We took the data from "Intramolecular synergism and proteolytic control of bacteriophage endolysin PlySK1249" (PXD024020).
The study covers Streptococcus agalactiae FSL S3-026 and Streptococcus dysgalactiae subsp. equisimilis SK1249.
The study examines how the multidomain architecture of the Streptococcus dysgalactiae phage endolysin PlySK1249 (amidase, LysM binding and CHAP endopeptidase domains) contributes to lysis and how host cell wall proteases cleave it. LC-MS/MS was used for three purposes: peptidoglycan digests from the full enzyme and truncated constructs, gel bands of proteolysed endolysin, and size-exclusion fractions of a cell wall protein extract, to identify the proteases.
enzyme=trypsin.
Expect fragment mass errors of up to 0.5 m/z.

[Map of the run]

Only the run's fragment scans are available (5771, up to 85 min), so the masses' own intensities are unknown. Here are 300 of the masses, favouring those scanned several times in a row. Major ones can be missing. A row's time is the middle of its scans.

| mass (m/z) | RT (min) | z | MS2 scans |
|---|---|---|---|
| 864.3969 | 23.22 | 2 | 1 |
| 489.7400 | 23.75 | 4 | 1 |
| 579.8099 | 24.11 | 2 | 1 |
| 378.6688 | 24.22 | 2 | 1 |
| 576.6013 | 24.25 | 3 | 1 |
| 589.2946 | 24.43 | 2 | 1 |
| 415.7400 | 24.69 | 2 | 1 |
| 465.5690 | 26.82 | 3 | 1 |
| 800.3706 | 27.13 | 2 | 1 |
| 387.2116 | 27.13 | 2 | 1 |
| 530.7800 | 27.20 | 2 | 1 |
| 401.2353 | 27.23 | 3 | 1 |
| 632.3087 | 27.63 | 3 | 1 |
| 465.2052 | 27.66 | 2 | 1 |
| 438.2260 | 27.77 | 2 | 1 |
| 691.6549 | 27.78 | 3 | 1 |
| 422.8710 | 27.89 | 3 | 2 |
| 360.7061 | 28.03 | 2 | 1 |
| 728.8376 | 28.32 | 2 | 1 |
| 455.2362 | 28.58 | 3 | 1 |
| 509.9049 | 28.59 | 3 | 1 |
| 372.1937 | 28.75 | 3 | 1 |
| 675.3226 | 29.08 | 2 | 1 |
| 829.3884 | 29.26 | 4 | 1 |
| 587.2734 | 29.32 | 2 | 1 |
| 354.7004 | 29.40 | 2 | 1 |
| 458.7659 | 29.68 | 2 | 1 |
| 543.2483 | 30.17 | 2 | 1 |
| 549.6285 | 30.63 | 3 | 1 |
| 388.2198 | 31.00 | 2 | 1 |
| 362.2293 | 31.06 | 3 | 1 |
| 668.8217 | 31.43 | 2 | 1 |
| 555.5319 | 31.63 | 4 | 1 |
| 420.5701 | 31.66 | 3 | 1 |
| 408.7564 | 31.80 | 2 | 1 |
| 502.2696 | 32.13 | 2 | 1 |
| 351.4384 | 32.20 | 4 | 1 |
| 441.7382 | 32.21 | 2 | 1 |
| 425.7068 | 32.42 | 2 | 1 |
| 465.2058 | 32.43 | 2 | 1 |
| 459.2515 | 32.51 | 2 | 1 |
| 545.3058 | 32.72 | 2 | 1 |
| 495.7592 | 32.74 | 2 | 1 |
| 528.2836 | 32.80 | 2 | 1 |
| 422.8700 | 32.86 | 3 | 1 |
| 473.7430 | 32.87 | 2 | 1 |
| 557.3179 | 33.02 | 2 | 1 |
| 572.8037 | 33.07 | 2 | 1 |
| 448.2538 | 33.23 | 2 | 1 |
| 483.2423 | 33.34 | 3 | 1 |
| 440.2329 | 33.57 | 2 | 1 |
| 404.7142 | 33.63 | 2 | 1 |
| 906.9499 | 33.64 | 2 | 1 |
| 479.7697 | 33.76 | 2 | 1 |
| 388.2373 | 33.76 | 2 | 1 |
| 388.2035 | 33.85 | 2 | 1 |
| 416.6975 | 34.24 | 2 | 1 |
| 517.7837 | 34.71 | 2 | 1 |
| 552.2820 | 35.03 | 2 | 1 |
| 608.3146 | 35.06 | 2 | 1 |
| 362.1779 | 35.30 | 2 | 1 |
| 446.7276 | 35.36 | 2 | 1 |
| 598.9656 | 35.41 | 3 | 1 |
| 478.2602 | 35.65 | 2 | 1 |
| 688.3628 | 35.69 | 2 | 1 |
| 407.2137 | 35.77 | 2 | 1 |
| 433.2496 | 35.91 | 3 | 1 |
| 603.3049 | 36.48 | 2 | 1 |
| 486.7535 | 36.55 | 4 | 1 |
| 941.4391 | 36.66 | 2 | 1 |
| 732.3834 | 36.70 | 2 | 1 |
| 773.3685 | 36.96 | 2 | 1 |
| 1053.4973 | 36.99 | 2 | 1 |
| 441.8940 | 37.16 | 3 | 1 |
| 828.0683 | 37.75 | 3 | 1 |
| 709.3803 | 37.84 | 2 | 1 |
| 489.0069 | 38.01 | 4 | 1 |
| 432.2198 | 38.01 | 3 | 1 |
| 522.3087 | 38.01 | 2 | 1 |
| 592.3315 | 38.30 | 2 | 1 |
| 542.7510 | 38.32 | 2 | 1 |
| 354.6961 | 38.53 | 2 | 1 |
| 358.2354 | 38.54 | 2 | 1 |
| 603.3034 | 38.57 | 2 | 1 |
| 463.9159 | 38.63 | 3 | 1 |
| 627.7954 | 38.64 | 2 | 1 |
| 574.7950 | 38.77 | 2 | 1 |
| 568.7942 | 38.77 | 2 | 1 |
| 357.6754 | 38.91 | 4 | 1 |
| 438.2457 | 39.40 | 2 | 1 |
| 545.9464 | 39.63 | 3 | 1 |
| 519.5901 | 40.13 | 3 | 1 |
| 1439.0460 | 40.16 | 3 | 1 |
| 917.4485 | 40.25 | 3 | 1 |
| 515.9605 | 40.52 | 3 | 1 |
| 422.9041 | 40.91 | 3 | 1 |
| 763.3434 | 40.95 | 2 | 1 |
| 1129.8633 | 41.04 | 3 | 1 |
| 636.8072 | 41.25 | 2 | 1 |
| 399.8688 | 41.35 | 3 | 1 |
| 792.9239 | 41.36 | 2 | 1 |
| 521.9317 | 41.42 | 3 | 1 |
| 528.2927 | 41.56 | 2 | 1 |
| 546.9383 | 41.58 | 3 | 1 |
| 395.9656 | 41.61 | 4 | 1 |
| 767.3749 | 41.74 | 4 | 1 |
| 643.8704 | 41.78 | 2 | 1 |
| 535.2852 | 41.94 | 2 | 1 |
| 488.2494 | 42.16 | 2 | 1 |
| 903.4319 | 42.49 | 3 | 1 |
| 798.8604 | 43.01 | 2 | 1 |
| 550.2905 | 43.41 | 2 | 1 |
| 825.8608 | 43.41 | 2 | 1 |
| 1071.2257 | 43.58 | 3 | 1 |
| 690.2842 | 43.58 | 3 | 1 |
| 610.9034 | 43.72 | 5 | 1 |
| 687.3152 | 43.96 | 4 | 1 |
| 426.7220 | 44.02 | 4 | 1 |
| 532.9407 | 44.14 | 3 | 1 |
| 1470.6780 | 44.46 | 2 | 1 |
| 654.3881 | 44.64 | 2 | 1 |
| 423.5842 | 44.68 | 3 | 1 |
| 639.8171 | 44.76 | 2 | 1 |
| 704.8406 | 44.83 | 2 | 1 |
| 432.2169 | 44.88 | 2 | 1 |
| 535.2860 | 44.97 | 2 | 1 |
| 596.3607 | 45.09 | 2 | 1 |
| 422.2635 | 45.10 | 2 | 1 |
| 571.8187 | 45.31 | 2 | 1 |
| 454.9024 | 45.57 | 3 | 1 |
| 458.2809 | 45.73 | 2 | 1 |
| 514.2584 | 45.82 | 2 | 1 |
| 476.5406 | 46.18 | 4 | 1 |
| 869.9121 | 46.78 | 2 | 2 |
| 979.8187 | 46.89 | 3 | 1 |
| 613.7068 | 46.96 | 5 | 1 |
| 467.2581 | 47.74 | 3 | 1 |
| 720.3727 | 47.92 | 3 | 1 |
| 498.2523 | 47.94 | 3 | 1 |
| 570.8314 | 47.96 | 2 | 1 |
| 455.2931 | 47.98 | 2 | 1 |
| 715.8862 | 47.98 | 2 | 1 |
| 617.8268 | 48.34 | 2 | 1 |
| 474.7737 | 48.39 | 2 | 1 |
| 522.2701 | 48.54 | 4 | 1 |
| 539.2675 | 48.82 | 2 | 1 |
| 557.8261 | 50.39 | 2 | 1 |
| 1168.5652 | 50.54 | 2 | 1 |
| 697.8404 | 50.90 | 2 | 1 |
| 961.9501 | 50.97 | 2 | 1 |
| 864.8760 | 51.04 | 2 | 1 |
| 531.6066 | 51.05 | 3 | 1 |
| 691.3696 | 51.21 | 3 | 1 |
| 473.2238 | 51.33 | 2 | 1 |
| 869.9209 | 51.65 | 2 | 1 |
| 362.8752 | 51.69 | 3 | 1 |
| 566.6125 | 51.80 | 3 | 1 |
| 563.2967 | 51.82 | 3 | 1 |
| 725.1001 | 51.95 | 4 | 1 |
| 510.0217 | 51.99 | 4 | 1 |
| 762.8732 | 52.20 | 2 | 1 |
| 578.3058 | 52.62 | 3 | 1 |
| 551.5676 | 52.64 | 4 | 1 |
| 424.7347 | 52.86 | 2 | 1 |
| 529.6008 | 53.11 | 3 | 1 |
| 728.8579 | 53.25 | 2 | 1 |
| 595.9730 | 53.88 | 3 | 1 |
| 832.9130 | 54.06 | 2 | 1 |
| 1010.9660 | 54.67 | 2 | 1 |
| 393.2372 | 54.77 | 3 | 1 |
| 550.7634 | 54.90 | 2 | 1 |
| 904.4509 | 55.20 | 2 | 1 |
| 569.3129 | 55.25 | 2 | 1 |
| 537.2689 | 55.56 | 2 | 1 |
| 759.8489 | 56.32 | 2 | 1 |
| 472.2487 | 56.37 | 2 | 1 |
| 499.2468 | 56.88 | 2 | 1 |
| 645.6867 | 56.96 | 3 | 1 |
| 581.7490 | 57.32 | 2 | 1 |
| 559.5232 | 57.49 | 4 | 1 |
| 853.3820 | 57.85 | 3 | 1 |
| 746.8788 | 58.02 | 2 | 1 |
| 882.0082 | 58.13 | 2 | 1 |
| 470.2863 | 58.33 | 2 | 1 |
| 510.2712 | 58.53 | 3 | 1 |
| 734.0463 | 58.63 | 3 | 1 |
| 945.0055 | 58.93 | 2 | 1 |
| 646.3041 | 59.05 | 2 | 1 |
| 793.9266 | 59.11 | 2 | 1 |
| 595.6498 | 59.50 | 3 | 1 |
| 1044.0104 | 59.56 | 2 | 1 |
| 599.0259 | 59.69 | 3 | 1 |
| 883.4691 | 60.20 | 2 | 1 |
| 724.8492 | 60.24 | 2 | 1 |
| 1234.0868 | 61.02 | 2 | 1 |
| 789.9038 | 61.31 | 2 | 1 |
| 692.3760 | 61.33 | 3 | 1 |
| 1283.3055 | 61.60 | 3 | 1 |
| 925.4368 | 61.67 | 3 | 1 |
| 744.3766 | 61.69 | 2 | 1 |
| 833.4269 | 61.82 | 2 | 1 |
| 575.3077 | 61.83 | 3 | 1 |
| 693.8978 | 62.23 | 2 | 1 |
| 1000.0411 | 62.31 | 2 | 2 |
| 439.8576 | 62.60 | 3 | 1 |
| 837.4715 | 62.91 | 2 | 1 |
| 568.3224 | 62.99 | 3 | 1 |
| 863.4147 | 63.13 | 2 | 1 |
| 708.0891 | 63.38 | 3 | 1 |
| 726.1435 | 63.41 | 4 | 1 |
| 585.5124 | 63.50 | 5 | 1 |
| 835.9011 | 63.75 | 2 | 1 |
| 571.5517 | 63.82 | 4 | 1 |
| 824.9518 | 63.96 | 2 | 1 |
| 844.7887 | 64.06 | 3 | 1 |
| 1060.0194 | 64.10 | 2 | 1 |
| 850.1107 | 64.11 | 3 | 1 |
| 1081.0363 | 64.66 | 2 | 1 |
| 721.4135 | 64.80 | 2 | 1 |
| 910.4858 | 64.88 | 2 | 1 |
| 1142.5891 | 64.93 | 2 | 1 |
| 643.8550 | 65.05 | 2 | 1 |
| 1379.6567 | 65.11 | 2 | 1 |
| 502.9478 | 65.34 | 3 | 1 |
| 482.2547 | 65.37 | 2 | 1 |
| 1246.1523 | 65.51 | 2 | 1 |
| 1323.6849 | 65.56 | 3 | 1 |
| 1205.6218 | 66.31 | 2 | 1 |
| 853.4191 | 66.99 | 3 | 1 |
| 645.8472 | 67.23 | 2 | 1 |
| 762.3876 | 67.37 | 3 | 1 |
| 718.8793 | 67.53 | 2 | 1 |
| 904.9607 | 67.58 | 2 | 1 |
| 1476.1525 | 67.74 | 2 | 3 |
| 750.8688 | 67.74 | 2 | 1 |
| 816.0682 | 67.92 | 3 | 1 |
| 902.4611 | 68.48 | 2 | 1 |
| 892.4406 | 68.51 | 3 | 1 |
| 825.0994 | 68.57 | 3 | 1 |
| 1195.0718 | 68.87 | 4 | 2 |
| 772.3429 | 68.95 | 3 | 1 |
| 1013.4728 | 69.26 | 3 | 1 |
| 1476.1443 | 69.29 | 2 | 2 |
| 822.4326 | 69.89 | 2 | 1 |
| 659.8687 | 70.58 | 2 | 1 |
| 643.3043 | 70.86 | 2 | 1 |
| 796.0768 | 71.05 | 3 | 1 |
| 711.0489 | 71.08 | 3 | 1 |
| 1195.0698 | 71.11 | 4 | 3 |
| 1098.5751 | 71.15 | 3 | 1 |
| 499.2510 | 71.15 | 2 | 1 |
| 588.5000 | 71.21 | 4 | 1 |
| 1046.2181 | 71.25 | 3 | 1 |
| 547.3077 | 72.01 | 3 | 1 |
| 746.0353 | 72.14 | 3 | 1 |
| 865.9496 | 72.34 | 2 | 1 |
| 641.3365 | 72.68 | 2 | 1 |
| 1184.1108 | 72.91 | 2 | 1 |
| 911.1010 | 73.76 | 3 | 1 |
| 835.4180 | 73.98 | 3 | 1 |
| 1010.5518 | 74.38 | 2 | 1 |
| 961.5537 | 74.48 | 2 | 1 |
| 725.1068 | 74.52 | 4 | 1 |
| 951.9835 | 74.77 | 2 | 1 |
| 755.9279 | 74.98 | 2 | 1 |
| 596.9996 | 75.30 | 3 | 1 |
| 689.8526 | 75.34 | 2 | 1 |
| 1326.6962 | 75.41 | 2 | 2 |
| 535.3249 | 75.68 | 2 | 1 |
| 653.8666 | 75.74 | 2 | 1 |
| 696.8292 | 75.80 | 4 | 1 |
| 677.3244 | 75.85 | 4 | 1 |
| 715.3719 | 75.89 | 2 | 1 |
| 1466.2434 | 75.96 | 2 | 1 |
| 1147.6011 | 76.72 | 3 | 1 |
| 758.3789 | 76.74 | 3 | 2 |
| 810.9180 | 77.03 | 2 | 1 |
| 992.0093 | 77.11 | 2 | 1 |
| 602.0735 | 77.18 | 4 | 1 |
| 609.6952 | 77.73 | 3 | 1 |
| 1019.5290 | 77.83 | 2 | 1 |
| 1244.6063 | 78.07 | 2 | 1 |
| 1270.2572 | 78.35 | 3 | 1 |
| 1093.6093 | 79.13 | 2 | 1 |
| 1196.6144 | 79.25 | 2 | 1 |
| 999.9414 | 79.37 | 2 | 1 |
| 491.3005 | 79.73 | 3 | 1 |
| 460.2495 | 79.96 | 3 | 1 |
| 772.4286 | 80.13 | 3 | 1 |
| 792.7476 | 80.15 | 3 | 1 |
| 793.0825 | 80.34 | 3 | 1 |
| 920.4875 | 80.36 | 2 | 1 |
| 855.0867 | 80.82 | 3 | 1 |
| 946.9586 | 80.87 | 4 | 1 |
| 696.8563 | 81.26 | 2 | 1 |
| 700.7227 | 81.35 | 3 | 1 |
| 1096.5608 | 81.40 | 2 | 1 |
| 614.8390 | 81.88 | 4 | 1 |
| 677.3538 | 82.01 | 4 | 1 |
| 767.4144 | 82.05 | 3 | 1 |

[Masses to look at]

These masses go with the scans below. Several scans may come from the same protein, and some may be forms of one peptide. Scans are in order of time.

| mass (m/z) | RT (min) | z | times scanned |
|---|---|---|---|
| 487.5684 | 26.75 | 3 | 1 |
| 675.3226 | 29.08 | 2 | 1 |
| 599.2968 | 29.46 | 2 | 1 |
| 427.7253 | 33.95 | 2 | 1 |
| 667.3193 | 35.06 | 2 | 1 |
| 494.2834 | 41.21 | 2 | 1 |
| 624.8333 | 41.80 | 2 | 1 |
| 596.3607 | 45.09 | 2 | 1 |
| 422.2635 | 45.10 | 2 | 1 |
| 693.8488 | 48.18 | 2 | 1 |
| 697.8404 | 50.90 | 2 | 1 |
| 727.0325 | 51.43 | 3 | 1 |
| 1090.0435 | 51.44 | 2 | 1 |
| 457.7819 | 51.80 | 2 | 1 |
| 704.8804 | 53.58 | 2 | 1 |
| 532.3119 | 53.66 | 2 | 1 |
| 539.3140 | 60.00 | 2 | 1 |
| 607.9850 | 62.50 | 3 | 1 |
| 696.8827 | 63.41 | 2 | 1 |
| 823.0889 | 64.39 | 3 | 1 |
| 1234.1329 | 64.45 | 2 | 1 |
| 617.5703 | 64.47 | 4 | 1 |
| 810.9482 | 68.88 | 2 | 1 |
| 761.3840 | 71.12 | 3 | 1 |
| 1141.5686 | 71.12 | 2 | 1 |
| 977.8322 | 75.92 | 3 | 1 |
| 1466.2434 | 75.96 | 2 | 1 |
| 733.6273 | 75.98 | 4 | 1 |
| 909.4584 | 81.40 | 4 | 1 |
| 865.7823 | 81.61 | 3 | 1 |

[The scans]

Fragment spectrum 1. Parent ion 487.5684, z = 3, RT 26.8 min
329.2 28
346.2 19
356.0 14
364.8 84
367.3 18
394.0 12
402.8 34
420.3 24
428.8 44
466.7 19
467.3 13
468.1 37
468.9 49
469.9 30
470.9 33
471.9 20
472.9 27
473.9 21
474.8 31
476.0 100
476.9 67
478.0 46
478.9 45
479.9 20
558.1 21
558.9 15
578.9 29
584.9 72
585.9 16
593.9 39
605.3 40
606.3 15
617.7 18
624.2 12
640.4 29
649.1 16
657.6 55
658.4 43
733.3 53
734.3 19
Fragment ions: 476.0 [y4]; 364.8 [b7 2+]; 733.3 [y7]; 402.8 [y8 2+]; 329.2 [y3-H2O or b6 2+]; 734.3 [y7 iso1]; 466.7 [y9 2+]; 367.3 [y7 2+]
Proposed peptides:
  EEAAQQAASVEEAK, 30%

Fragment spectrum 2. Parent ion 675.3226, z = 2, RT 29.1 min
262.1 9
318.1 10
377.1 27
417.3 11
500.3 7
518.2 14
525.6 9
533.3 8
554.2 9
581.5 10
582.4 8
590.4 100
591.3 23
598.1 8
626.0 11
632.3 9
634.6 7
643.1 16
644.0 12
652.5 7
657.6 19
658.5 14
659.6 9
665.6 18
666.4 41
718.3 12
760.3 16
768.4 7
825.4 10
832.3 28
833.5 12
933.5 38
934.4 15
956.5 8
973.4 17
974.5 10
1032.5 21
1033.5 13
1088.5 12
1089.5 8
Fragment ions: 590.4 [y6 or y11 2+]; 666.4 [precursor-H2O 2+]; 933.5 [y9]; 832.3 [y8]; 377.1 [y3]; 1032.5 [y10]; 973.4 [b10]; 760.3 [b7]; 934.4 [y9 iso1]; 518.2 [b5]; 1033.5 [y10 iso1]; 833.5 [y8 iso1]; 718.3 [y7]; 1088.5 [b11]; 417.3 [b4]; 626.0 [y12 2+]; 318.1 [b3]; 974.5 [b10 iso1]; 632.3 [b6]; 262.1 [y2]; 533.3 [y5]; 1089.5 [b11 iso1]; 956.5 [b10-NH3]; 500.3 [b5-H2O]
Proposed peptides:
  VAM[Oxidation]VTNQGGVDDK, 99%

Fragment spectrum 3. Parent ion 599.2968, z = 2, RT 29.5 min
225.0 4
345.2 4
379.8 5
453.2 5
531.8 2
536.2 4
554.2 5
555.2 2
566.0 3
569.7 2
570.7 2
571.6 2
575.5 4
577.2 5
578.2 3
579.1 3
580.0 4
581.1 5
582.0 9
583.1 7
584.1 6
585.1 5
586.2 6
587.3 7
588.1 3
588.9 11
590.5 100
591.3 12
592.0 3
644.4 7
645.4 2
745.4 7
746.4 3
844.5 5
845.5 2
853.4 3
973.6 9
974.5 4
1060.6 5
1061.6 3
Fragment ions: 590.5 [precursor-H2O 2+]; 973.6 [y9]; 644.4 [y6]; 745.4 [y7]; 554.2 [b5]; 1060.6 [y10]; 453.2 [b4]; 844.5 [y8]; 974.5 [y9 iso1]; 345.2 [y3]; 536.2 [b5-H2O]; 225.0 [b2]; 746.4 [y7 iso1]; 1061.6 [y10 iso1]; 853.4 [b8]; 645.4 [y6 iso1]; 555.2 [b5 iso1]; 845.5 [y8 iso1]
Proposed peptides:
  HSEVTPSDVAR, 99%

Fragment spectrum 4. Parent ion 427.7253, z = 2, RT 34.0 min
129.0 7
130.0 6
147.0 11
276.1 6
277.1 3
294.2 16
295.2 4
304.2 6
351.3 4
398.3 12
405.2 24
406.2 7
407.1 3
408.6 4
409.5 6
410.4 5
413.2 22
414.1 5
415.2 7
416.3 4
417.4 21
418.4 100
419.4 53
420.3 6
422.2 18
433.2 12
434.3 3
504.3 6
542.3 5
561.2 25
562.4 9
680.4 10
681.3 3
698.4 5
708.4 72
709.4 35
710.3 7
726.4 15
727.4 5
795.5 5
Fragment ions: 418.4 [precursor-H2O 2+]; 708.4 [b6]; 709.4 [b6 iso1]; 561.2 [b5]; 405.2 [a3]; 422.2 [y4]; 294.2 [y2]; 433.2 [b3]; 147.0 [y1]; 680.4 [y6-H2O or a6]; 562.4 [b5 iso1]; 415.2 [b3-H2O]; 504.3 [b4]; 304.2 [b2]; 698.4 [y6]; 351.3 [y3]; 434.3 [b3 iso1]
Proposed peptides:
  RFEAGFK, 90%

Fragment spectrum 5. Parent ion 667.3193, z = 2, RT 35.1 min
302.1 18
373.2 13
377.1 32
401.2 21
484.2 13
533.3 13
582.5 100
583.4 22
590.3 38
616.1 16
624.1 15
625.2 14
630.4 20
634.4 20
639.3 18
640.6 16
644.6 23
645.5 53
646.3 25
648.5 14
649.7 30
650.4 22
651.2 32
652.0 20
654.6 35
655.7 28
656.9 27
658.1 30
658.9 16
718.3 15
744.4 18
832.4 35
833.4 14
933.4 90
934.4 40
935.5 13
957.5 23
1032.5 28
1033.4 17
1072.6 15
Against scan 2, the neutral mass is about 16.01 Da lighter. Recurring here: scan 2's y3, y5, y7, y8, y9 and y10. Shifted by that mass: that scan's b3 to 302.1, b4 to 401.2, b7 to 744.4, b10 to 957.5, b11 to 1072.6.
Fragment ions: 582.5 [y11 2+]; 933.4 [y9]; 934.4 [y9 iso1]; 590.3 [y6]; 832.4 [y8]; 377.1 [y3]; 658.1 [precursor-H2O 2+]; 1032.5 [y10]; 957.5 [b10]; 401.2 [b4]; 744.4 [b7]; 302.1 [b3]; 1033.4 [y10 iso1]; 718.3 [y7]; 1072.6 [b11]; 833.4 [y8 iso1]; 373.2 [a4]; 484.2 [b5-H2O]; 533.3 [y5]
Proposed peptides:
  VAMVTNQGGVDDK, 90%

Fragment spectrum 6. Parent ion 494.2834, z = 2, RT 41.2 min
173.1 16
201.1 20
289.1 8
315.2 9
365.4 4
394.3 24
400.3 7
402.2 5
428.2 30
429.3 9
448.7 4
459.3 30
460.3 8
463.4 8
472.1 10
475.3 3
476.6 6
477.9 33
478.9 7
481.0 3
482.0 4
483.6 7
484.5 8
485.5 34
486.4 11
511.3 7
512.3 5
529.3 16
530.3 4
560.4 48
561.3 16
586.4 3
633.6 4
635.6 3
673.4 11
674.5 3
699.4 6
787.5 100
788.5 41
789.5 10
Fragment ions: 787.5 [y7]; 560.4 [y5]; 788.5 [y7 iso1]; 485.5 [precursor-H2O 2+]; 459.3 [y4]; 428.2 [b4]; 394.3 [y7 2+]; 201.1 [b2]; 173.1 [a2]; 529.3 [b5]; 561.3 [y5 iso1]; 673.4 [y6]; 315.2 [b3]; 429.3 [b4 iso1]; 460.3 [y4 iso1]; 289.1 [y2]; 400.3 [a4]; 511.3 [b5-H2O]; 699.4 [b7]; 402.2 [y3]; 530.3 [b5 iso1]; 586.4 [b6]; 674.5 [y6 iso1]
Proposed peptides:
  TVNITGINR, 99%

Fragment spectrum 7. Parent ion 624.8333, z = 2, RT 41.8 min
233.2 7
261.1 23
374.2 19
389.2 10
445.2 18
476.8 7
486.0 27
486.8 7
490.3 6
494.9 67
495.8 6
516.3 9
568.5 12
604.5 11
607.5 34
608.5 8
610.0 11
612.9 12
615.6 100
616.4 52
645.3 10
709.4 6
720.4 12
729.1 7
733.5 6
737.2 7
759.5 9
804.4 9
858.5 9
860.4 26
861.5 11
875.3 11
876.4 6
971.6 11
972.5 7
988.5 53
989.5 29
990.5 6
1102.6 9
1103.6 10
Fragment ions: 615.6 [precursor-H2O 2+]; 494.9 [y9 2+]; 988.5 [y9]; 989.5 [y9 iso1]; 860.4 [y8]; 261.1 [y2 or b2]; 374.2 [y3]; 445.2 [y4]; 568.5 [y10 2+]; 861.5 [y8 iso1]; 875.3 [b8]; 389.2 [b3]; 645.3 [y6]; 804.4 [b7]; 759.5 [y7]; 516.3 [y5]; 1102.6 [b10]; 233.2 [a2]; 733.5 [b6]; 490.3 [b4]; 876.4 [b8 iso1]
Proposed peptides:
  LFQTNEAALNK, 99%

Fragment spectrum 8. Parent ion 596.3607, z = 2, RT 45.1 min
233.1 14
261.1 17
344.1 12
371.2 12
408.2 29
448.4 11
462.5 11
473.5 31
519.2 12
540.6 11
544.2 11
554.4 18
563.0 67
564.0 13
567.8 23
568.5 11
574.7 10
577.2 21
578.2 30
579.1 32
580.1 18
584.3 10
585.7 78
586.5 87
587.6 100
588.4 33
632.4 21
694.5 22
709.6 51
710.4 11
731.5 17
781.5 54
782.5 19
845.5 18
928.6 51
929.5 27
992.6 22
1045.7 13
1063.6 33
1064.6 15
Fragment ions: 587.6 [precursor-H2O 2+]; 1063.6 [y10]; 992.6 [y9]; 632.4 [y6]; 731.5 [y7]; 1064.6 [y10 iso1]; 1045.7 [b10]; 344.1 [y3-NH3]; 519.2 [y5]; 448.4 [y4]
Proposed peptides:
  KANFVLASTIK, 98%

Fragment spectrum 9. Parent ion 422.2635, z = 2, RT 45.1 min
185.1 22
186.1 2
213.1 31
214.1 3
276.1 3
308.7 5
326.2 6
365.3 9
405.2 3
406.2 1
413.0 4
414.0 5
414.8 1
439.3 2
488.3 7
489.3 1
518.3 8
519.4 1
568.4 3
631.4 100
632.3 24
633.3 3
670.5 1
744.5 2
Fragment ions: 631.4 [y5]; 213.1 [b2]; 632.3 [y5 iso1]; 185.1 [a2]; 518.3 [y4]; 326.2 [b3]; 405.2 [y3]; 276.1 [y2]; 568.4 [b5]; 744.5 [y6]; 439.3 [b4]; 519.4 [y4 iso1]; 406.2 [y3 iso1]
Proposed peptides:
  VILLEEK, 99%

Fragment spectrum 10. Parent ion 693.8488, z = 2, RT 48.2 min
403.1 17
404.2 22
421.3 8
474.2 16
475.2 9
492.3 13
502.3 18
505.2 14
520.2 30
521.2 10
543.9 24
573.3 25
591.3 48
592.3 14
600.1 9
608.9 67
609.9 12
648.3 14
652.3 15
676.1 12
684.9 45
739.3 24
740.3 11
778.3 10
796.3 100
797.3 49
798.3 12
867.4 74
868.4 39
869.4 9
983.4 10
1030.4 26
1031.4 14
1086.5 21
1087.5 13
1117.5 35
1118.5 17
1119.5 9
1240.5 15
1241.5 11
Fragment ions: 796.3 [y8]; 867.4 [y9]; 608.9 [y12 2+]; 797.3 [y8 iso1]; 591.3 [b6]; 684.9 [precursor-H2O 2+]; 868.4 [y9 iso1]; 1117.5 [y11]; 520.2 [b5]; 1030.4 [y10]; 573.3 [b6-H2O]; 739.3 [y7]; 404.2 [y4]; 502.3 [b5-H2O]; 1118.5 [y11 iso1]; 652.3 [y6]; 1240.5 [b13]; 505.2 [y5]; 648.3 [b7]; 592.3 [b6 iso1]; 1031.4 [y10 iso1]; 492.3 [a5]; 740.3 [y7 iso1]; 1241.5 [b13 iso1]; 778.3 [y8-H2O]; 521.2 [b5 iso1]; 983.4 [b10]
Proposed peptides:
  VAVSYAGSFTDAAK, 99%

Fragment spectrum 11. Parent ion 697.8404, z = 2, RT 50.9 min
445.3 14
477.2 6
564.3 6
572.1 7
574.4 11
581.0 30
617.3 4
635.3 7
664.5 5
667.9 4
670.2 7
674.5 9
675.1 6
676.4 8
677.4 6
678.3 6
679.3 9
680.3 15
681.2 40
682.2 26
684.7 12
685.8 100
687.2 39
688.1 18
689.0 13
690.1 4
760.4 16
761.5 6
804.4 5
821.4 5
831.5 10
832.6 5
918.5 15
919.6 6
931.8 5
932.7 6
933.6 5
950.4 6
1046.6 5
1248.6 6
Fragment ions: 581.0 [y10 2+]; 760.4 [y6]; 918.5 [y8]; 445.3 [y4]; 574.4 [y5]; 831.5 [y7]; 635.3 [b6]; 564.3 [b5]; 919.6 [y8 iso1]; 477.2 [b4]; 1248.6 [b11]; 761.5 [y6 iso1]; 950.4 [b8]; 832.6 [y7 iso1]; 804.4 [b7-NH3]; 821.4 [b7]; 1046.6 [y9]; 617.3 [b6-H2O]
Proposed peptides:
  SFNQSAWEGLQK, 99%

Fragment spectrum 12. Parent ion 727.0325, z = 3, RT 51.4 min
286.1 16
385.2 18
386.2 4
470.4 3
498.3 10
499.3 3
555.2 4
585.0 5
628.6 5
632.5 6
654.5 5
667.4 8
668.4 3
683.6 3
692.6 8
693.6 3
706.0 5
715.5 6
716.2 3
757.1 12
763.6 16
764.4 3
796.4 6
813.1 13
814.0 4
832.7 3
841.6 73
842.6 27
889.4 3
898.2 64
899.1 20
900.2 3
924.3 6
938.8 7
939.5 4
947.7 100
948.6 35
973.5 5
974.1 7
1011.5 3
Fragment ions: 947.7 [y17 2+]; 841.6 [y15 2+]; 898.2 [y16 2+]; 385.2 [b3]; 286.1 [b2]; 763.6 [y13 2+]; 813.1 [y14 2+]; 757.1 [b13 2+]; 498.3 [b4]; 692.6 [b12 2+]; 667.4 [y6]; 796.4 [y7]; 585.0 [b10 2+]; 973.5 [b17 2+]; 706.0 [y12 2+]; 654.5 [b6]; 386.2 [b3 iso1]; 555.2 [b5]; 668.4 [y6 iso1]; 1011.5 [y9]; 499.3 [b4 iso1]
Proposed peptides:
  VWVIGVDRDQSQEGNYVSK, 99%

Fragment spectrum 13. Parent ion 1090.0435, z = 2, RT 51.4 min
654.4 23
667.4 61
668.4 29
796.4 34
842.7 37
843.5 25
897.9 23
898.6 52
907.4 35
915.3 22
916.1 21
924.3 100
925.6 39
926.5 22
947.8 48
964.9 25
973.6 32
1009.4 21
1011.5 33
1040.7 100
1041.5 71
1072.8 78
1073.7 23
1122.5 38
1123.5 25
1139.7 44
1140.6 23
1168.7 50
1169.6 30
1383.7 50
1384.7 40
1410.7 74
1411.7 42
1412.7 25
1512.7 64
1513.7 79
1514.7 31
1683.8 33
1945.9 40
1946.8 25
Same neutral mass as scan 12, at another charge and at about the same time. Recurring here: scan 12's b6, b17 2+, y6, y7, y9, y16 2+ and y17 2+.
Fragment ions: 924.3 [y8]; 1040.7 [y18 2+ or b9]; 1410.7 [y12]; 1512.7 [b13]; 667.4 [y6]; 1168.7 [b10]; 1383.7 [b12]; 947.8 [y17 2+]; 1139.7 [y10]; 1411.7 [y12 iso1]; 1384.7 [b12 iso1]; 1945.9 [b17]; 925.6 [b8]; 842.7 [b15 2+]; 907.4 [y8-NH3 or b8-H2O]; 796.4 [y7]; 1011.5 [y9]; 1683.8 [b15]; 973.6 [b17 2+]; 1169.6 [b10 iso1]; 668.4 [y6 iso1]; 1946.8 [b17 iso1]; 654.4 [b6]; 897.9 [y16 2+]; 1140.6 [y10 iso1]; 926.5 [b8 iso1]
Proposed peptides:
  VWVIGVDRDQSQEGNYVSK, 99%

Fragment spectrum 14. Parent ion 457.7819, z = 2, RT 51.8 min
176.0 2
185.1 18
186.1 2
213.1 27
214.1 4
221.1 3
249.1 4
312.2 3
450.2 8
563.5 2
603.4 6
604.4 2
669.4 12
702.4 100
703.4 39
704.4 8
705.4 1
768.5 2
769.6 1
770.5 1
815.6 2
Fragment ions: 702.4 [y6]; 703.4 [y6 iso1]; 213.1 [b2]; 185.1 [a2]; 603.4 [y5]; 312.2 [b3]; 768.5 [b7]; 604.4 [y5 iso1]; 769.6 [b7 iso1]
Proposed peptides:
  VIVDDIIK, 95%

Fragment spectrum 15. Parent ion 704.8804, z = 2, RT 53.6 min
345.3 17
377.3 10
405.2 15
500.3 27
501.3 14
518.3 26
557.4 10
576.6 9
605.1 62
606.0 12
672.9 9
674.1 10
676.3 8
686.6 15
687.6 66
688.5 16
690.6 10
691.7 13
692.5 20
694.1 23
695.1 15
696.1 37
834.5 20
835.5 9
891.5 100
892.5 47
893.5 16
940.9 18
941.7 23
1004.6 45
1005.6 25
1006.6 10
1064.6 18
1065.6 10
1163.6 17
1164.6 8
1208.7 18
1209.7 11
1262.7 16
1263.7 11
Fragment ions: 891.5 [y9]; 605.1 [y12 2+]; 892.5 [y9 iso1]; 1004.6 [y10]; 696.1 [precursor-H2O 2+]; 500.3 [b5-H2O]; 518.3 [b5]; 1005.6 [y10 iso1]; 834.5 [y8]; 1064.6 [b11]; 1208.7 [y12]; 345.3 [y3]; 1163.6 [b12]; 1262.7 [b13]; 405.2 [b4]; 501.3 [y5]; 1209.7 [y12 iso1]; 1263.7 [b13 iso1]; 1065.6 [b11 iso1]; 557.4 [b6-H2O]; 377.3 [a4]; 576.6 [y11 2+]; 835.5 [y8 iso1]; 1164.6 [b12 iso1]
Proposed peptides:
  TVGFIGGM[Oxidation]EGVVVK, 99%

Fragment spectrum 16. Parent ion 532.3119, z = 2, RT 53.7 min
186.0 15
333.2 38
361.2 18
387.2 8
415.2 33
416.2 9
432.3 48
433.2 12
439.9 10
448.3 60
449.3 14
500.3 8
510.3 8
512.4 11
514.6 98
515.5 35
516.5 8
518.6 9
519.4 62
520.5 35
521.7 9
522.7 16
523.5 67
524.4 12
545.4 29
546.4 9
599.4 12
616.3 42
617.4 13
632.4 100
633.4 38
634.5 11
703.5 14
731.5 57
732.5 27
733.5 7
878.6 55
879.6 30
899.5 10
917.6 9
Against scan 8, the neutral mass is about 128.10 Da lighter. The peaks in common include that scan's y4, y5, y6 and y7. Shifted by that mass: scan 8's b10 to 917.6 (b9 here).
Fragment ions: 632.4 [y6]; 523.5 [precursor-H2O 2+]; 519.4 [y5]; 448.3 [y4]; 731.5 [y7]; 878.6 [y8]; 432.3 [b4]; 616.3 [b6]; 633.4 [y6 iso1]; 333.2 [b3]; 415.2 [b4-NH3]; 879.6 [y8 iso1]; 545.4 [b5]; 732.5 [y7 iso1]; 361.2 [y3]; 186.0 [b2]; 449.3 [y4 iso1]; 703.5 [b7]; 617.4 [b6 iso1]; 433.2 [b4 iso1]; 599.4 [b6-NH3]; 439.9 [y8 2+]; 899.5 [b9-H2O]; 546.4 [b5 iso1]; 416.2 [b4-NH3 iso1]; 917.6 [b9]
Proposed peptides:
  ANFVLASTIK, 99%

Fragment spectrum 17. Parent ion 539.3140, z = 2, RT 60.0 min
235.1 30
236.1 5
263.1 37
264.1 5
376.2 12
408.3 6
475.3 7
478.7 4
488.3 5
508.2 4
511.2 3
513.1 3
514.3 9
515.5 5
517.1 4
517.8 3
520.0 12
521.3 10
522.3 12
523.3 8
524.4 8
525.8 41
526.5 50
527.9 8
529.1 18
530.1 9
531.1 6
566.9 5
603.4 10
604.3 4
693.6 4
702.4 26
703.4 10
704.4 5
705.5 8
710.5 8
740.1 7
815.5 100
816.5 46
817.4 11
Compared with scan 14, this peptide measures about 163.06 Da heavier. Recurring here: that scan's y5 and y6. Moved by the same mass: scan 14's b2 to 376.2 (b3 here), b3 to 475.3 (b4 here).
Fragment ions: 815.5 [y7]; 816.5 [y7 iso1]; 263.1 [b2]; 235.1 [a2]; 702.4 [y6]; 376.2 [b3]; 703.4 [y6 iso1]; 603.4 [y5]; 705.5 [b6]; 475.3 [b4]; 408.3 [y7 2+]; 488.3 [y4]; 604.3 [y5 iso1]
Proposed peptides:
  YVIVDDIIK, 99%

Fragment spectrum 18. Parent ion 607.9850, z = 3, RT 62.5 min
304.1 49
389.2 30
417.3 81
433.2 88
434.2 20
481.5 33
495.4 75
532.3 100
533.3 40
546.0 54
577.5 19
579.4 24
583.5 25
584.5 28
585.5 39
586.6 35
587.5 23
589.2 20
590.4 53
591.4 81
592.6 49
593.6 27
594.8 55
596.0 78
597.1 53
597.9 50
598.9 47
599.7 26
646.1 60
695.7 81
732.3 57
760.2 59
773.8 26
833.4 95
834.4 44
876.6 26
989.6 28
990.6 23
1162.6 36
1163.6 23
Fragment ions: 532.3 [y4]; 833.4 [y7]; 433.2 [y3]; 417.3 [y7 2+]; 695.7 [b13 2+]; 495.4 [b9 2+]; 646.1 [b12 2+]; 760.2 [b14 2+]; 732.3 [y6]; 546.0 [b10 2+]; 304.1 [y2]; 834.4 [y7 iso1]; 533.3 [y4 iso1]; 389.2 [b3]; 989.6 [b9]; 434.2 [y3 iso1]
Proposed peptides:
  FLKPGFDAITEAVEER, 90%

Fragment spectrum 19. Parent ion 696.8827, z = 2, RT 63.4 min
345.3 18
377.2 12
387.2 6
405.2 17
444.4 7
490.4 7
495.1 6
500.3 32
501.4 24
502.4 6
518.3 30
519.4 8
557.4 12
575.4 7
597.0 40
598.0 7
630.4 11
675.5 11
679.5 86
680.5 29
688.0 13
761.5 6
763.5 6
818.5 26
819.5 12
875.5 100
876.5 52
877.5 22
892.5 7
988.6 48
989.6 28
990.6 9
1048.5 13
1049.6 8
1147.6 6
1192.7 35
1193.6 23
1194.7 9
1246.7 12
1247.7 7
Relative to scan 15, this peptide measures about 16.00 Da lighter. Shared peaks include scan 15's b4, b5, y3 and y5. Shifted by that mass: that scan's b11 to 1048.5, b12 to 1147.6, b13 to 1246.7, y8 to 818.5, y9 to 875.5.
Fragment ions: 875.5 [y9]; 876.5 [y9 iso1]; 988.6 [y10]; 597.0 [y12 2+]; 1192.7 [y12]; 500.3 [b5-H2O]; 518.3 [b5]; 989.6 [y10 iso1]; 818.5 [y8]; 501.4 [y5]; 1193.6 [y12 iso1]; 345.3 [y3]; 405.2 [b4]; 1048.5 [b11]; 688.0 [precursor-H2O 2+]; 819.5 [y8 iso1]; 377.2 [a4]; 557.4 [b6-H2O]; 1246.7 [b13]; 630.4 [y6]; 519.4 [b5 iso1]; 1049.6 [b11 iso1]; 892.5 [b9]; 575.4 [b6]; 444.4 [y4]; 1247.7 [b13 iso1]; 490.4 [a5]; 1147.6 [b12]; 387.2 [b4-H2O]; 761.5 [y7]; 495.1 [y10 2+]; 763.5 [b8]; 502.4 [y5 iso1]
Proposed peptides:
  TVGFIGGMEGVVVK, 99%

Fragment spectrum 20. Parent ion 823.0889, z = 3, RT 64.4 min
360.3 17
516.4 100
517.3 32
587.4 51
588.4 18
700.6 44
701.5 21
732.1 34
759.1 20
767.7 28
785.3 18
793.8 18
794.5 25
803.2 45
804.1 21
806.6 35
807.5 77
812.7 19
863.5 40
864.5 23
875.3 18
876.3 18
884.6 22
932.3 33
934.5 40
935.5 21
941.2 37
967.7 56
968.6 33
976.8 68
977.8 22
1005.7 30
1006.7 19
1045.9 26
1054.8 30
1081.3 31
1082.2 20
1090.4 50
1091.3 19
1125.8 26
Fragment ions: 516.4 [y6]; 976.8 [b19 2+]; 587.4 [y7]; 1090.4 [b22 2+]; 803.2 [b16 2+]; 700.6 [y8]; 863.5 [y9]; 934.5 [y10]; 941.2 [b18 2+]; 732.1 [b14 2+]; 517.3 [y6 iso1]; 1005.7 [y11]; 1054.8 [b21 2+]; 767.7 [b15 2+]; 1125.8 [b23 2+]; 864.5 [y9 iso1]; 884.6 [b17 2+]; 701.5 [y8 iso1]; 935.5 [y10 iso1]; 1006.7 [y11 iso1]; 785.3 [b8]; 588.4 [y7 iso1]; 360.3 [y4]
Proposed peptides:
  GKENVASVTFADNEAAYLAGVAAAK, 90%

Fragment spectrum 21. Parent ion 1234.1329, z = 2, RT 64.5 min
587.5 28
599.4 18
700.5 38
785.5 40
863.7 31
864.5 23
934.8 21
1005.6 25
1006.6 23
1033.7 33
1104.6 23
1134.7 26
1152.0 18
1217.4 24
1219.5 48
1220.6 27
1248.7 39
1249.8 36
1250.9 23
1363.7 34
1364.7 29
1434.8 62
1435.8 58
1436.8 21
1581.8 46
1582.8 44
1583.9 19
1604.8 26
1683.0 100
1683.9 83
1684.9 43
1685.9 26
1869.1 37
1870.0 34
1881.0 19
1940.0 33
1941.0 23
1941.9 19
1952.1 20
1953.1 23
Same neutral mass as scan 20, in a different charge state and at about the same time. Recurring here: scan 20's b8, y7, y8 and y9.
Fragment ions: 1683.0 [y17]; 1683.9 [y17 iso1]; 1434.8 [y15]; 1435.8 [y15 iso1]; 1219.5 [b12]; 1581.8 [y16]; 1582.8 [y16 iso1]; 785.5 [b8]; 1248.7 [y13]; 700.5 [y8]; 1869.1 [y19]; 1249.8 [y13 iso1]; 1870.0 [y19 iso1]; 1363.7 [y14]; 1033.7 [b10]; 1940.0 [y20]; 863.7 [y9]; 1364.7 [y14 iso1]; 587.5 [y7]; 1220.6 [b12 iso1]; 1604.8 [b16]; 1134.7 [y12]; 1005.6 [y11 or a10]; 1941.0 [y20 iso1]; 1953.1 [b19 iso1]; 1104.6 [b11]; 934.8 [y10 or y19 2+]; 1952.1 [b19]; 1881.0 [b18]; 599.4 [b6]
Proposed peptides:
  GKENVASVTFADNEAAYLAGVAAAK, 99%

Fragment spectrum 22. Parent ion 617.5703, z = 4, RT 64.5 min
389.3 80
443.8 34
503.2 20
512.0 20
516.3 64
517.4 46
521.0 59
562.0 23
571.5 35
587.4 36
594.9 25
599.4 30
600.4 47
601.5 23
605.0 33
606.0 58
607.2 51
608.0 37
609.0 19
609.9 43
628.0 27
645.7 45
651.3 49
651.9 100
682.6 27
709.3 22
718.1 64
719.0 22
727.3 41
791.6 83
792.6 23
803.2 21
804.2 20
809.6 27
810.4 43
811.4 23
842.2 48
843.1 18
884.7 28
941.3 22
Same neutral mass as scan 20, at another charge and at about the same time. The peaks in common include scan 20's b16 2+, b17 2+, b18 2+, y6 and y7.
Fragment ions: 791.6 [y16 2+]; 516.3 [y6]; 718.1 [y15 2+]; 842.2 [y17 2+]; 587.4 [y7]; 443.8 [b9 2+]; 599.4 [b6]; 884.7 [b17 2+]; 682.6 [y14 2+]; 941.3 [b18 2+]; 803.2 [b16 2+]
Proposed peptides:
  GKENVASVTFADNEAAYLAGVAAAK, 99%

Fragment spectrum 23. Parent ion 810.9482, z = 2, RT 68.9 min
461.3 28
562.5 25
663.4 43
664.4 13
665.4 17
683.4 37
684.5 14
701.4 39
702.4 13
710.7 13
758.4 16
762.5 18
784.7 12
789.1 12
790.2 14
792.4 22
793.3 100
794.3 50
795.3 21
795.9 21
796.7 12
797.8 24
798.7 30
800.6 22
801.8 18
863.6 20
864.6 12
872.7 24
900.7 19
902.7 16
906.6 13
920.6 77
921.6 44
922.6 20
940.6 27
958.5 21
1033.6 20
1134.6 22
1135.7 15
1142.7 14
Fragment ions: 920.6 [y9]; 921.6 [y9 iso1]; 663.4 [y6]; 701.4 [b6]; 683.4 [b6-H2O]; 461.3 [y4]; 940.6 [b9-H2O]; 562.5 [y5]; 1134.6 [y11]; 958.5 [b9]; 1033.6 [y10]; 863.6 [y8]; 762.5 [y7]; 758.4 [b7]; 1135.7 [y11 iso1]; 684.5 [b6-H2O iso1]; 1142.7 [b11-H2O]; 664.4 [y6 iso1]; 702.4 [b6 iso1]; 864.6 [y8 iso1]
Proposed peptides:
  ELMLTLGTVTTSLNK, 99%

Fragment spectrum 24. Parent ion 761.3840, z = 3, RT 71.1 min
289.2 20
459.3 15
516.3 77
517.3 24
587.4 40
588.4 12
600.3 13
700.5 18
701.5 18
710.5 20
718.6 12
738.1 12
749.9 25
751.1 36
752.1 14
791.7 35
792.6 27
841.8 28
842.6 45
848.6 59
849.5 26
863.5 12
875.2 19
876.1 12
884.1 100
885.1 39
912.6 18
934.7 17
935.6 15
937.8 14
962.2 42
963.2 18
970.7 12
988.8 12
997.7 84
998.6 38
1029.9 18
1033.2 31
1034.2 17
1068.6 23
Against scan 20, the neutral mass is about 185.11 Da lighter. Shared peaks include that scan's y6, y7, y8 and y9. Shifted by that mass, divided by the ion's charge: that scan's b8 to 600.3 (b6 here), b16 2+ to 710.5 (b14 2+ here), b18 2+ to 848.6 (b16 2+ here), b19 2+ to 884.1 (b17 2+ here), b21 2+ to 962.2 (b19 2+ here).
Fragment ions: 884.1 [b17 2+]; 997.7 [b20 2+]; 516.3 [y6]; 848.6 [b16 2+]; 962.2 [b19 2+]; 587.4 [y7]; 791.7 [y16 2+ or b15 2+]; 1033.2 [b21 2+]; 841.8 [y17 2+]; 517.3 [y6 iso1]; 1068.6 [b22 2+]; 289.2 [y3]; 710.5 [b14 2+]; 701.5 [b7 or b14-H2O 2+]; 912.6 [b18 2+]; 700.5 [y8]; 459.3 [y5]; 600.3 [b6]; 588.4 [y7 iso1]; 863.5 [y9]; 970.7 [y20 2+]
Proposed peptides:
  ENVASVTFADNEAAYLAGVAAAK, 99%

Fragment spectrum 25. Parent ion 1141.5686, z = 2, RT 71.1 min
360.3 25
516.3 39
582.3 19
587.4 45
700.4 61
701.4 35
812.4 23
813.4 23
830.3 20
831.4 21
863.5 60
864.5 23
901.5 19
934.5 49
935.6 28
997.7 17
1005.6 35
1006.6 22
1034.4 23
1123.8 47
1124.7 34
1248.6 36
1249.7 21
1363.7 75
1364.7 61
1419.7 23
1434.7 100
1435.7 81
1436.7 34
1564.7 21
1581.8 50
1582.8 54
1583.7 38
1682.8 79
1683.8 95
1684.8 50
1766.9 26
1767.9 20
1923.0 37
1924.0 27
The same neutral mass as scan 24, in a different charge state and at about the same time. Shared peaks include scan 24's y6, y7, y8 and y9.
Fragment ions: 1434.7 [y15]; 1683.8 [y17 iso1]; 1435.7 [y15 iso1]; 1682.8 [y17]; 1363.7 [y14]; 700.4 [y8]; 1364.7 [y14 iso1]; 863.5 [y9]; 1582.8 [b15]; 1581.8 [y16]; 934.5 [y10]; 587.4 [y7]; 516.3 [y6]; 1583.7 [b15 iso1]; 1923.0 [b19]; 1248.6 [y13]; 1005.6 [y11]; 935.6 [y10 iso1]; 1924.0 [b19 iso1]; 1766.9 [b17]; 360.3 [y4]; 1419.7 [b14]; 864.5 [y9 iso1]; 1034.4 [b10]; 1006.6 [y11 iso1]; 831.4 [b8-NH3]; 1249.7 [y13 iso1]; 1564.7 [b15-H2O]; 1767.9 [b17 iso1]; 830.3 [b8-H2O]; 901.5 [b9-H2O]; 582.3 [b6-H2O]
Proposed peptides:
  ENVASVTFADNEAAYLAGVAAAK, 99%

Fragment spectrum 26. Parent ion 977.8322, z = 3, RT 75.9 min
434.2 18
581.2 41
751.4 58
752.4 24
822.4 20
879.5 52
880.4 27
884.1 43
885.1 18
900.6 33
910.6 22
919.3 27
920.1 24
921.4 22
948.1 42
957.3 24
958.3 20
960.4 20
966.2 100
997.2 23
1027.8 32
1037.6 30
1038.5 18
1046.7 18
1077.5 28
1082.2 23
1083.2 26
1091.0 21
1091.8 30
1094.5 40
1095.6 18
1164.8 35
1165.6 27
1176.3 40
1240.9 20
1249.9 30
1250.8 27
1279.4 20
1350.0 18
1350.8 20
Fragment ions: 751.4 [y7]; 879.5 [y9]; 884.1 [b17 2+]; 948.1 [b19 2+]; 581.2 [y5]; 1176.3 [b25 2+]; 1094.5 [y12]; 1037.6 [y11]; 1249.9 [b26 2+]; 1077.5 [b11]; 880.4 [y9 iso1]; 1165.6 [y13]; 1083.2 [y23-H2O 2+]; 752.4 [y7 iso1]; 1082.2 [b23-H2O 2+]; 997.2 [y21-H2O 2+]; 910.6 [b18-H2O 2+]; 1091.0 [b23 2+]; 822.4 [y8]; 1240.9 [b26-H2O 2+]; 1279.4 [y26-H2O 2+]; 1095.6 [y12 iso1]; 1046.7 [b22-H2O 2+]; 1038.5 [y11 iso1]; 434.2 [y4]
Proposed peptides:
  TIAATQYATGVDVIYQAAGGTGAGIFSEAK, 90%

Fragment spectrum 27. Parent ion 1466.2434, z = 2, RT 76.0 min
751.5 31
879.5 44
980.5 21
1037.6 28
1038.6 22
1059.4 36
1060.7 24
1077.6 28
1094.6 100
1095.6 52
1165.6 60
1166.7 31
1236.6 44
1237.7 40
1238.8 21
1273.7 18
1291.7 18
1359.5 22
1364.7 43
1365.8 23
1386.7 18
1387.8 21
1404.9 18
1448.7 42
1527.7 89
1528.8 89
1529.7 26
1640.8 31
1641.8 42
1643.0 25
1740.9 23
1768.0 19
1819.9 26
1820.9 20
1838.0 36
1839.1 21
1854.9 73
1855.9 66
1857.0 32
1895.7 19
Same neutral mass as scan 26, in a different charge state and at about the same time. Recurring here: scan 26's b11, y7, y9, y11, y12 and y13.
Fragment ions: 1094.6 [y12]; 1528.8 [y16 iso1]; 1527.7 [y16]; 1854.9 [y19]; 1855.9 [y19 iso1]; 1165.6 [y13]; 1095.6 [y12 iso1]; 879.5 [y9]; 1236.6 [y14]; 1364.7 [y15]; 1237.7 [y14 iso1]; 1838.0 [b18]; 1640.8 [y17]; 751.5 [y7]; 1166.7 [y13 iso1]; 1077.6 [b11]; 1037.6 [y11]; 1819.9 [b18-H2O]; 1365.8 [y15 iso1]; 1359.5 [y28 2+]; 1038.6 [y11 iso1]; 1387.8 [b14-NH3]; 980.5 [y10]; 1839.1 [b18 iso1]; 1820.9 [b18-H2O iso1]; 1386.7 [b14-H2O]; 1404.9 [b14]; 1291.7 [b13]; 1273.7 [b13-H2O]
Proposed peptides:
  TIAATQYATGVDVIYQAAGGTGAGIFSEAK, 90%

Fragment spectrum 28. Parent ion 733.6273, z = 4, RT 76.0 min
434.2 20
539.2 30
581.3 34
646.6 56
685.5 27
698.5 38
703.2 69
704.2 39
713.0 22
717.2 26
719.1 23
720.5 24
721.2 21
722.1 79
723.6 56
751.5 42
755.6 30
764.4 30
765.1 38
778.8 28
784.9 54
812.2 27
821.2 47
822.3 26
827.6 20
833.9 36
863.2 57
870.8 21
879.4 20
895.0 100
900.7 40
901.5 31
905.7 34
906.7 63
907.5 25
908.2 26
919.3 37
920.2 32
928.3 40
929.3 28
Same neutral mass as scan 26, at another charge and at about the same time. Recurring here: scan 26's y4, y5, y7 and y9.
Fragment ions: 784.9 [b15 2+]; 821.2 [y17 2+]; 751.5 [y7]; 928.3 [y19 2+]; 581.3 [y5]; 764.4 [y16 2+]; 870.8 [y18 2+]; 879.4 [y9]; 434.2 [y4]
Proposed peptides:
  TIAATQYATGVDVIYQAAGGTGAGIFSEAK, 90%

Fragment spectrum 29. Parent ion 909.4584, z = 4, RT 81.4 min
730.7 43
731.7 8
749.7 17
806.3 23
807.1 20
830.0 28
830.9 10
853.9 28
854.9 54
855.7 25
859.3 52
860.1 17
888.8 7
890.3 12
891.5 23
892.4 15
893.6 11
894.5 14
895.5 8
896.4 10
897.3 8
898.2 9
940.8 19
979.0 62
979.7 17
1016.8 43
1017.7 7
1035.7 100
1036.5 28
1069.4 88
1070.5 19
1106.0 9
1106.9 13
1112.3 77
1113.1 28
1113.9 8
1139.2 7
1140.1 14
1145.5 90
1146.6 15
Fragment ions: 1112.3 [y31 3+]; 730.7 [y19 3+]; 830.0 [y23 3+]; 806.3 [y22 3+]
Proposed peptides:
  AMVETGIDFLAAGIGNIHGPYPANWEGLDLDHLK, 90%

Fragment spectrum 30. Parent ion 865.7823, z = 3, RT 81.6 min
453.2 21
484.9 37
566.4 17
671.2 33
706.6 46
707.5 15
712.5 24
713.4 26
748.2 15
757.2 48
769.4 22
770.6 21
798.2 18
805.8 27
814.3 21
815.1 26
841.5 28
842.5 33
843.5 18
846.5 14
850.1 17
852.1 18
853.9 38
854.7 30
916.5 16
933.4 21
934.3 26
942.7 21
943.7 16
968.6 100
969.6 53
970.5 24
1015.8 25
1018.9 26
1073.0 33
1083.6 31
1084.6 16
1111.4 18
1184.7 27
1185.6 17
Fragment ions: no ion series assigned
Proposed peptides: unknown

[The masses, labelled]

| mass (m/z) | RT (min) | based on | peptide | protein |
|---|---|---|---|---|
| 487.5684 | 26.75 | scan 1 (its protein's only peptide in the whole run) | EEAAQQAASVEEAK (only a guess) | sibA, if the peptide is right (rests on one peptide) |
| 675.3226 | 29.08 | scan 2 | VAM[Oxidation]VTNQGGVDDK | ABC transporter substrate-binding protein PnrA-like domain-containing protein (Q8E6W8) |
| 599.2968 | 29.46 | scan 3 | HSEVTPSDVAR | HTH marR-type domain-containing protein (Q8E728) |
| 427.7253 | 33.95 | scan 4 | RFEAGFK | ABC transporter substrate-binding protein PnrA-like domain-containing protein (Q8E6W8) |
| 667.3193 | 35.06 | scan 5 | VAMVTNQGGVDDK | ABC transporter substrate-binding protein PnrA-like domain-containing protein (Q8E6W8) |
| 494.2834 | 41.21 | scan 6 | TVNITGINR | Uncharacterized protein (A0A0E1EMS2) |
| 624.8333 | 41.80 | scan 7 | LFQTNEAALNK | Uncharacterized protein (A0A0E1EMS2) |
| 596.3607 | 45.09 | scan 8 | KANFVLASTIK | ABC transporter substrate-binding protein PnrA-like domain-containing protein (Q8E6W8) |
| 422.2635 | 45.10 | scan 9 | VILLEEK | Uncharacterized protein (A0A0E1EMS2) |
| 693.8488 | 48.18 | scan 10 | VAVSYAGSFTDAAK | ABC transporter substrate-binding protein PnrA-like domain-containing protein (Q8E6W8) |
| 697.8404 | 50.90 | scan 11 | SFNQSAWEGLQK | ABC transporter substrate-binding protein PnrA-like domain-containing protein (Q8E6W8) |
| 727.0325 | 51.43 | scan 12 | VWVIGVDRDQSQEGNYVSK | ABC transporter substrate-binding protein PnrA-like domain-containing protein (Q8E6W8) |
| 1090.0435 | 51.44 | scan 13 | VWVIGVDRDQSQEGNYVSK | ABC transporter substrate-binding protein PnrA-like domain-containing protein (Q8E6W8) |
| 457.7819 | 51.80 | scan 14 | VIVDDIIK | ABC transporter substrate-binding protein PnrA-like domain-containing protein (Q8E6W8) |
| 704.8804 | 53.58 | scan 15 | TVGFIGGM[Oxidation]EGVVVK | ABC transporter substrate-binding protein PnrA-like domain-containing protein (Q8E6W8) |
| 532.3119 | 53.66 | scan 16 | ANFVLASTIK | ABC transporter substrate-binding protein PnrA-like domain-containing protein (Q8E6W8) |
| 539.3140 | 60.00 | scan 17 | YVIVDDIIK | ABC transporter substrate-binding protein PnrA-like domain-containing protein (Q8E6W8) |
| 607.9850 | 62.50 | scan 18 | FLKPGFDAITEAVEER | fba |
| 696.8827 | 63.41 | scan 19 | TVGFIGGMEGVVVK | ABC transporter substrate-binding protein PnrA-like domain-containing protein (Q8E6W8) |
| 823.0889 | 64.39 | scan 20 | GKENVASVTFADNEAAYLAGVAAAK | ABC transporter substrate-binding protein PnrA-like domain-containing protein (Q8E6W8) |
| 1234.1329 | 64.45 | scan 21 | GKENVASVTFADNEAAYLAGVAAAK | ABC transporter substrate-binding protein PnrA-like domain-containing protein (Q8E6W8) |
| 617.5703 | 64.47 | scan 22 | GKENVASVTFADNEAAYLAGVAAAK | ABC transporter substrate-binding protein PnrA-like domain-containing protein (Q8E6W8) |
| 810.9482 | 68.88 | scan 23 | ELMLTLGTVTTSLNK | HTH marR-type domain-containing protein (Q8E728) |
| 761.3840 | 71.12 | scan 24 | ENVASVTFADNEAAYLAGVAAAK | ABC transporter substrate-binding protein PnrA-like domain-containing protein (Q8E6W8) |
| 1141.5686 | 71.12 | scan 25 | ENVASVTFADNEAAYLAGVAAAK | ABC transporter substrate-binding protein PnrA-like domain-containing protein (Q8E6W8) |
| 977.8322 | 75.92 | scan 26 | TIAATQYATGVDVIYQAAGGTGAGIFSEAK | ABC transporter substrate-binding protein PnrA-like domain-containing protein (Q8E6W8) |
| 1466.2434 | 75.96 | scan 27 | TIAATQYATGVDVIYQAAGGTGAGIFSEAK | ABC transporter substrate-binding protein PnrA-like domain-containing protein (Q8E6W8) |
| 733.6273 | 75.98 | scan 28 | TIAATQYATGVDVIYQAAGGTGAGIFSEAK | ABC transporter substrate-binding protein PnrA-like domain-containing protein (Q8E6W8) |
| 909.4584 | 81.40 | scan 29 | AMVETGIDFLAAGIGNIHGPYPANWEGLDLDHLK | fba |
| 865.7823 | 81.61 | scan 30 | not assigned | - |

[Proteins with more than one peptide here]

- Scans 2, 4, 5, 8, 10, 11, 12, 13, 14, 15, 16, 17, 19, 20, 21, 22, 24, 25, 26, 27 and 28: 13 peptides of ABC transporter substrate-binding protein PnrA-like domain-containing protein (gbs0440, Q8E6W8). These scans cover residues 36-60, 122-155, 161-181, 193-206, 209-238, 250-268 and 272-282 of its 347 residues.
- Scans 3 and 23: 2 peptides of HTH marR-type domain-containing protein (gbs0330, Q8E728). These scans cover residues 47-72 of its 144 residues.
- Scans 6, 7 and 9: 3 peptides of Uncharacterized protein (AX245_08240, A0A0E1EMS2). These scans cover residues 129-137, 164-170 and 175-185 of its 415 residues.
- Scans 18 and 29: 2 peptides of Fructose-bisphosphate aldolase (fba, Q6XKD8). These scans cover residues 161-194 and 268-283 of its 293 residues.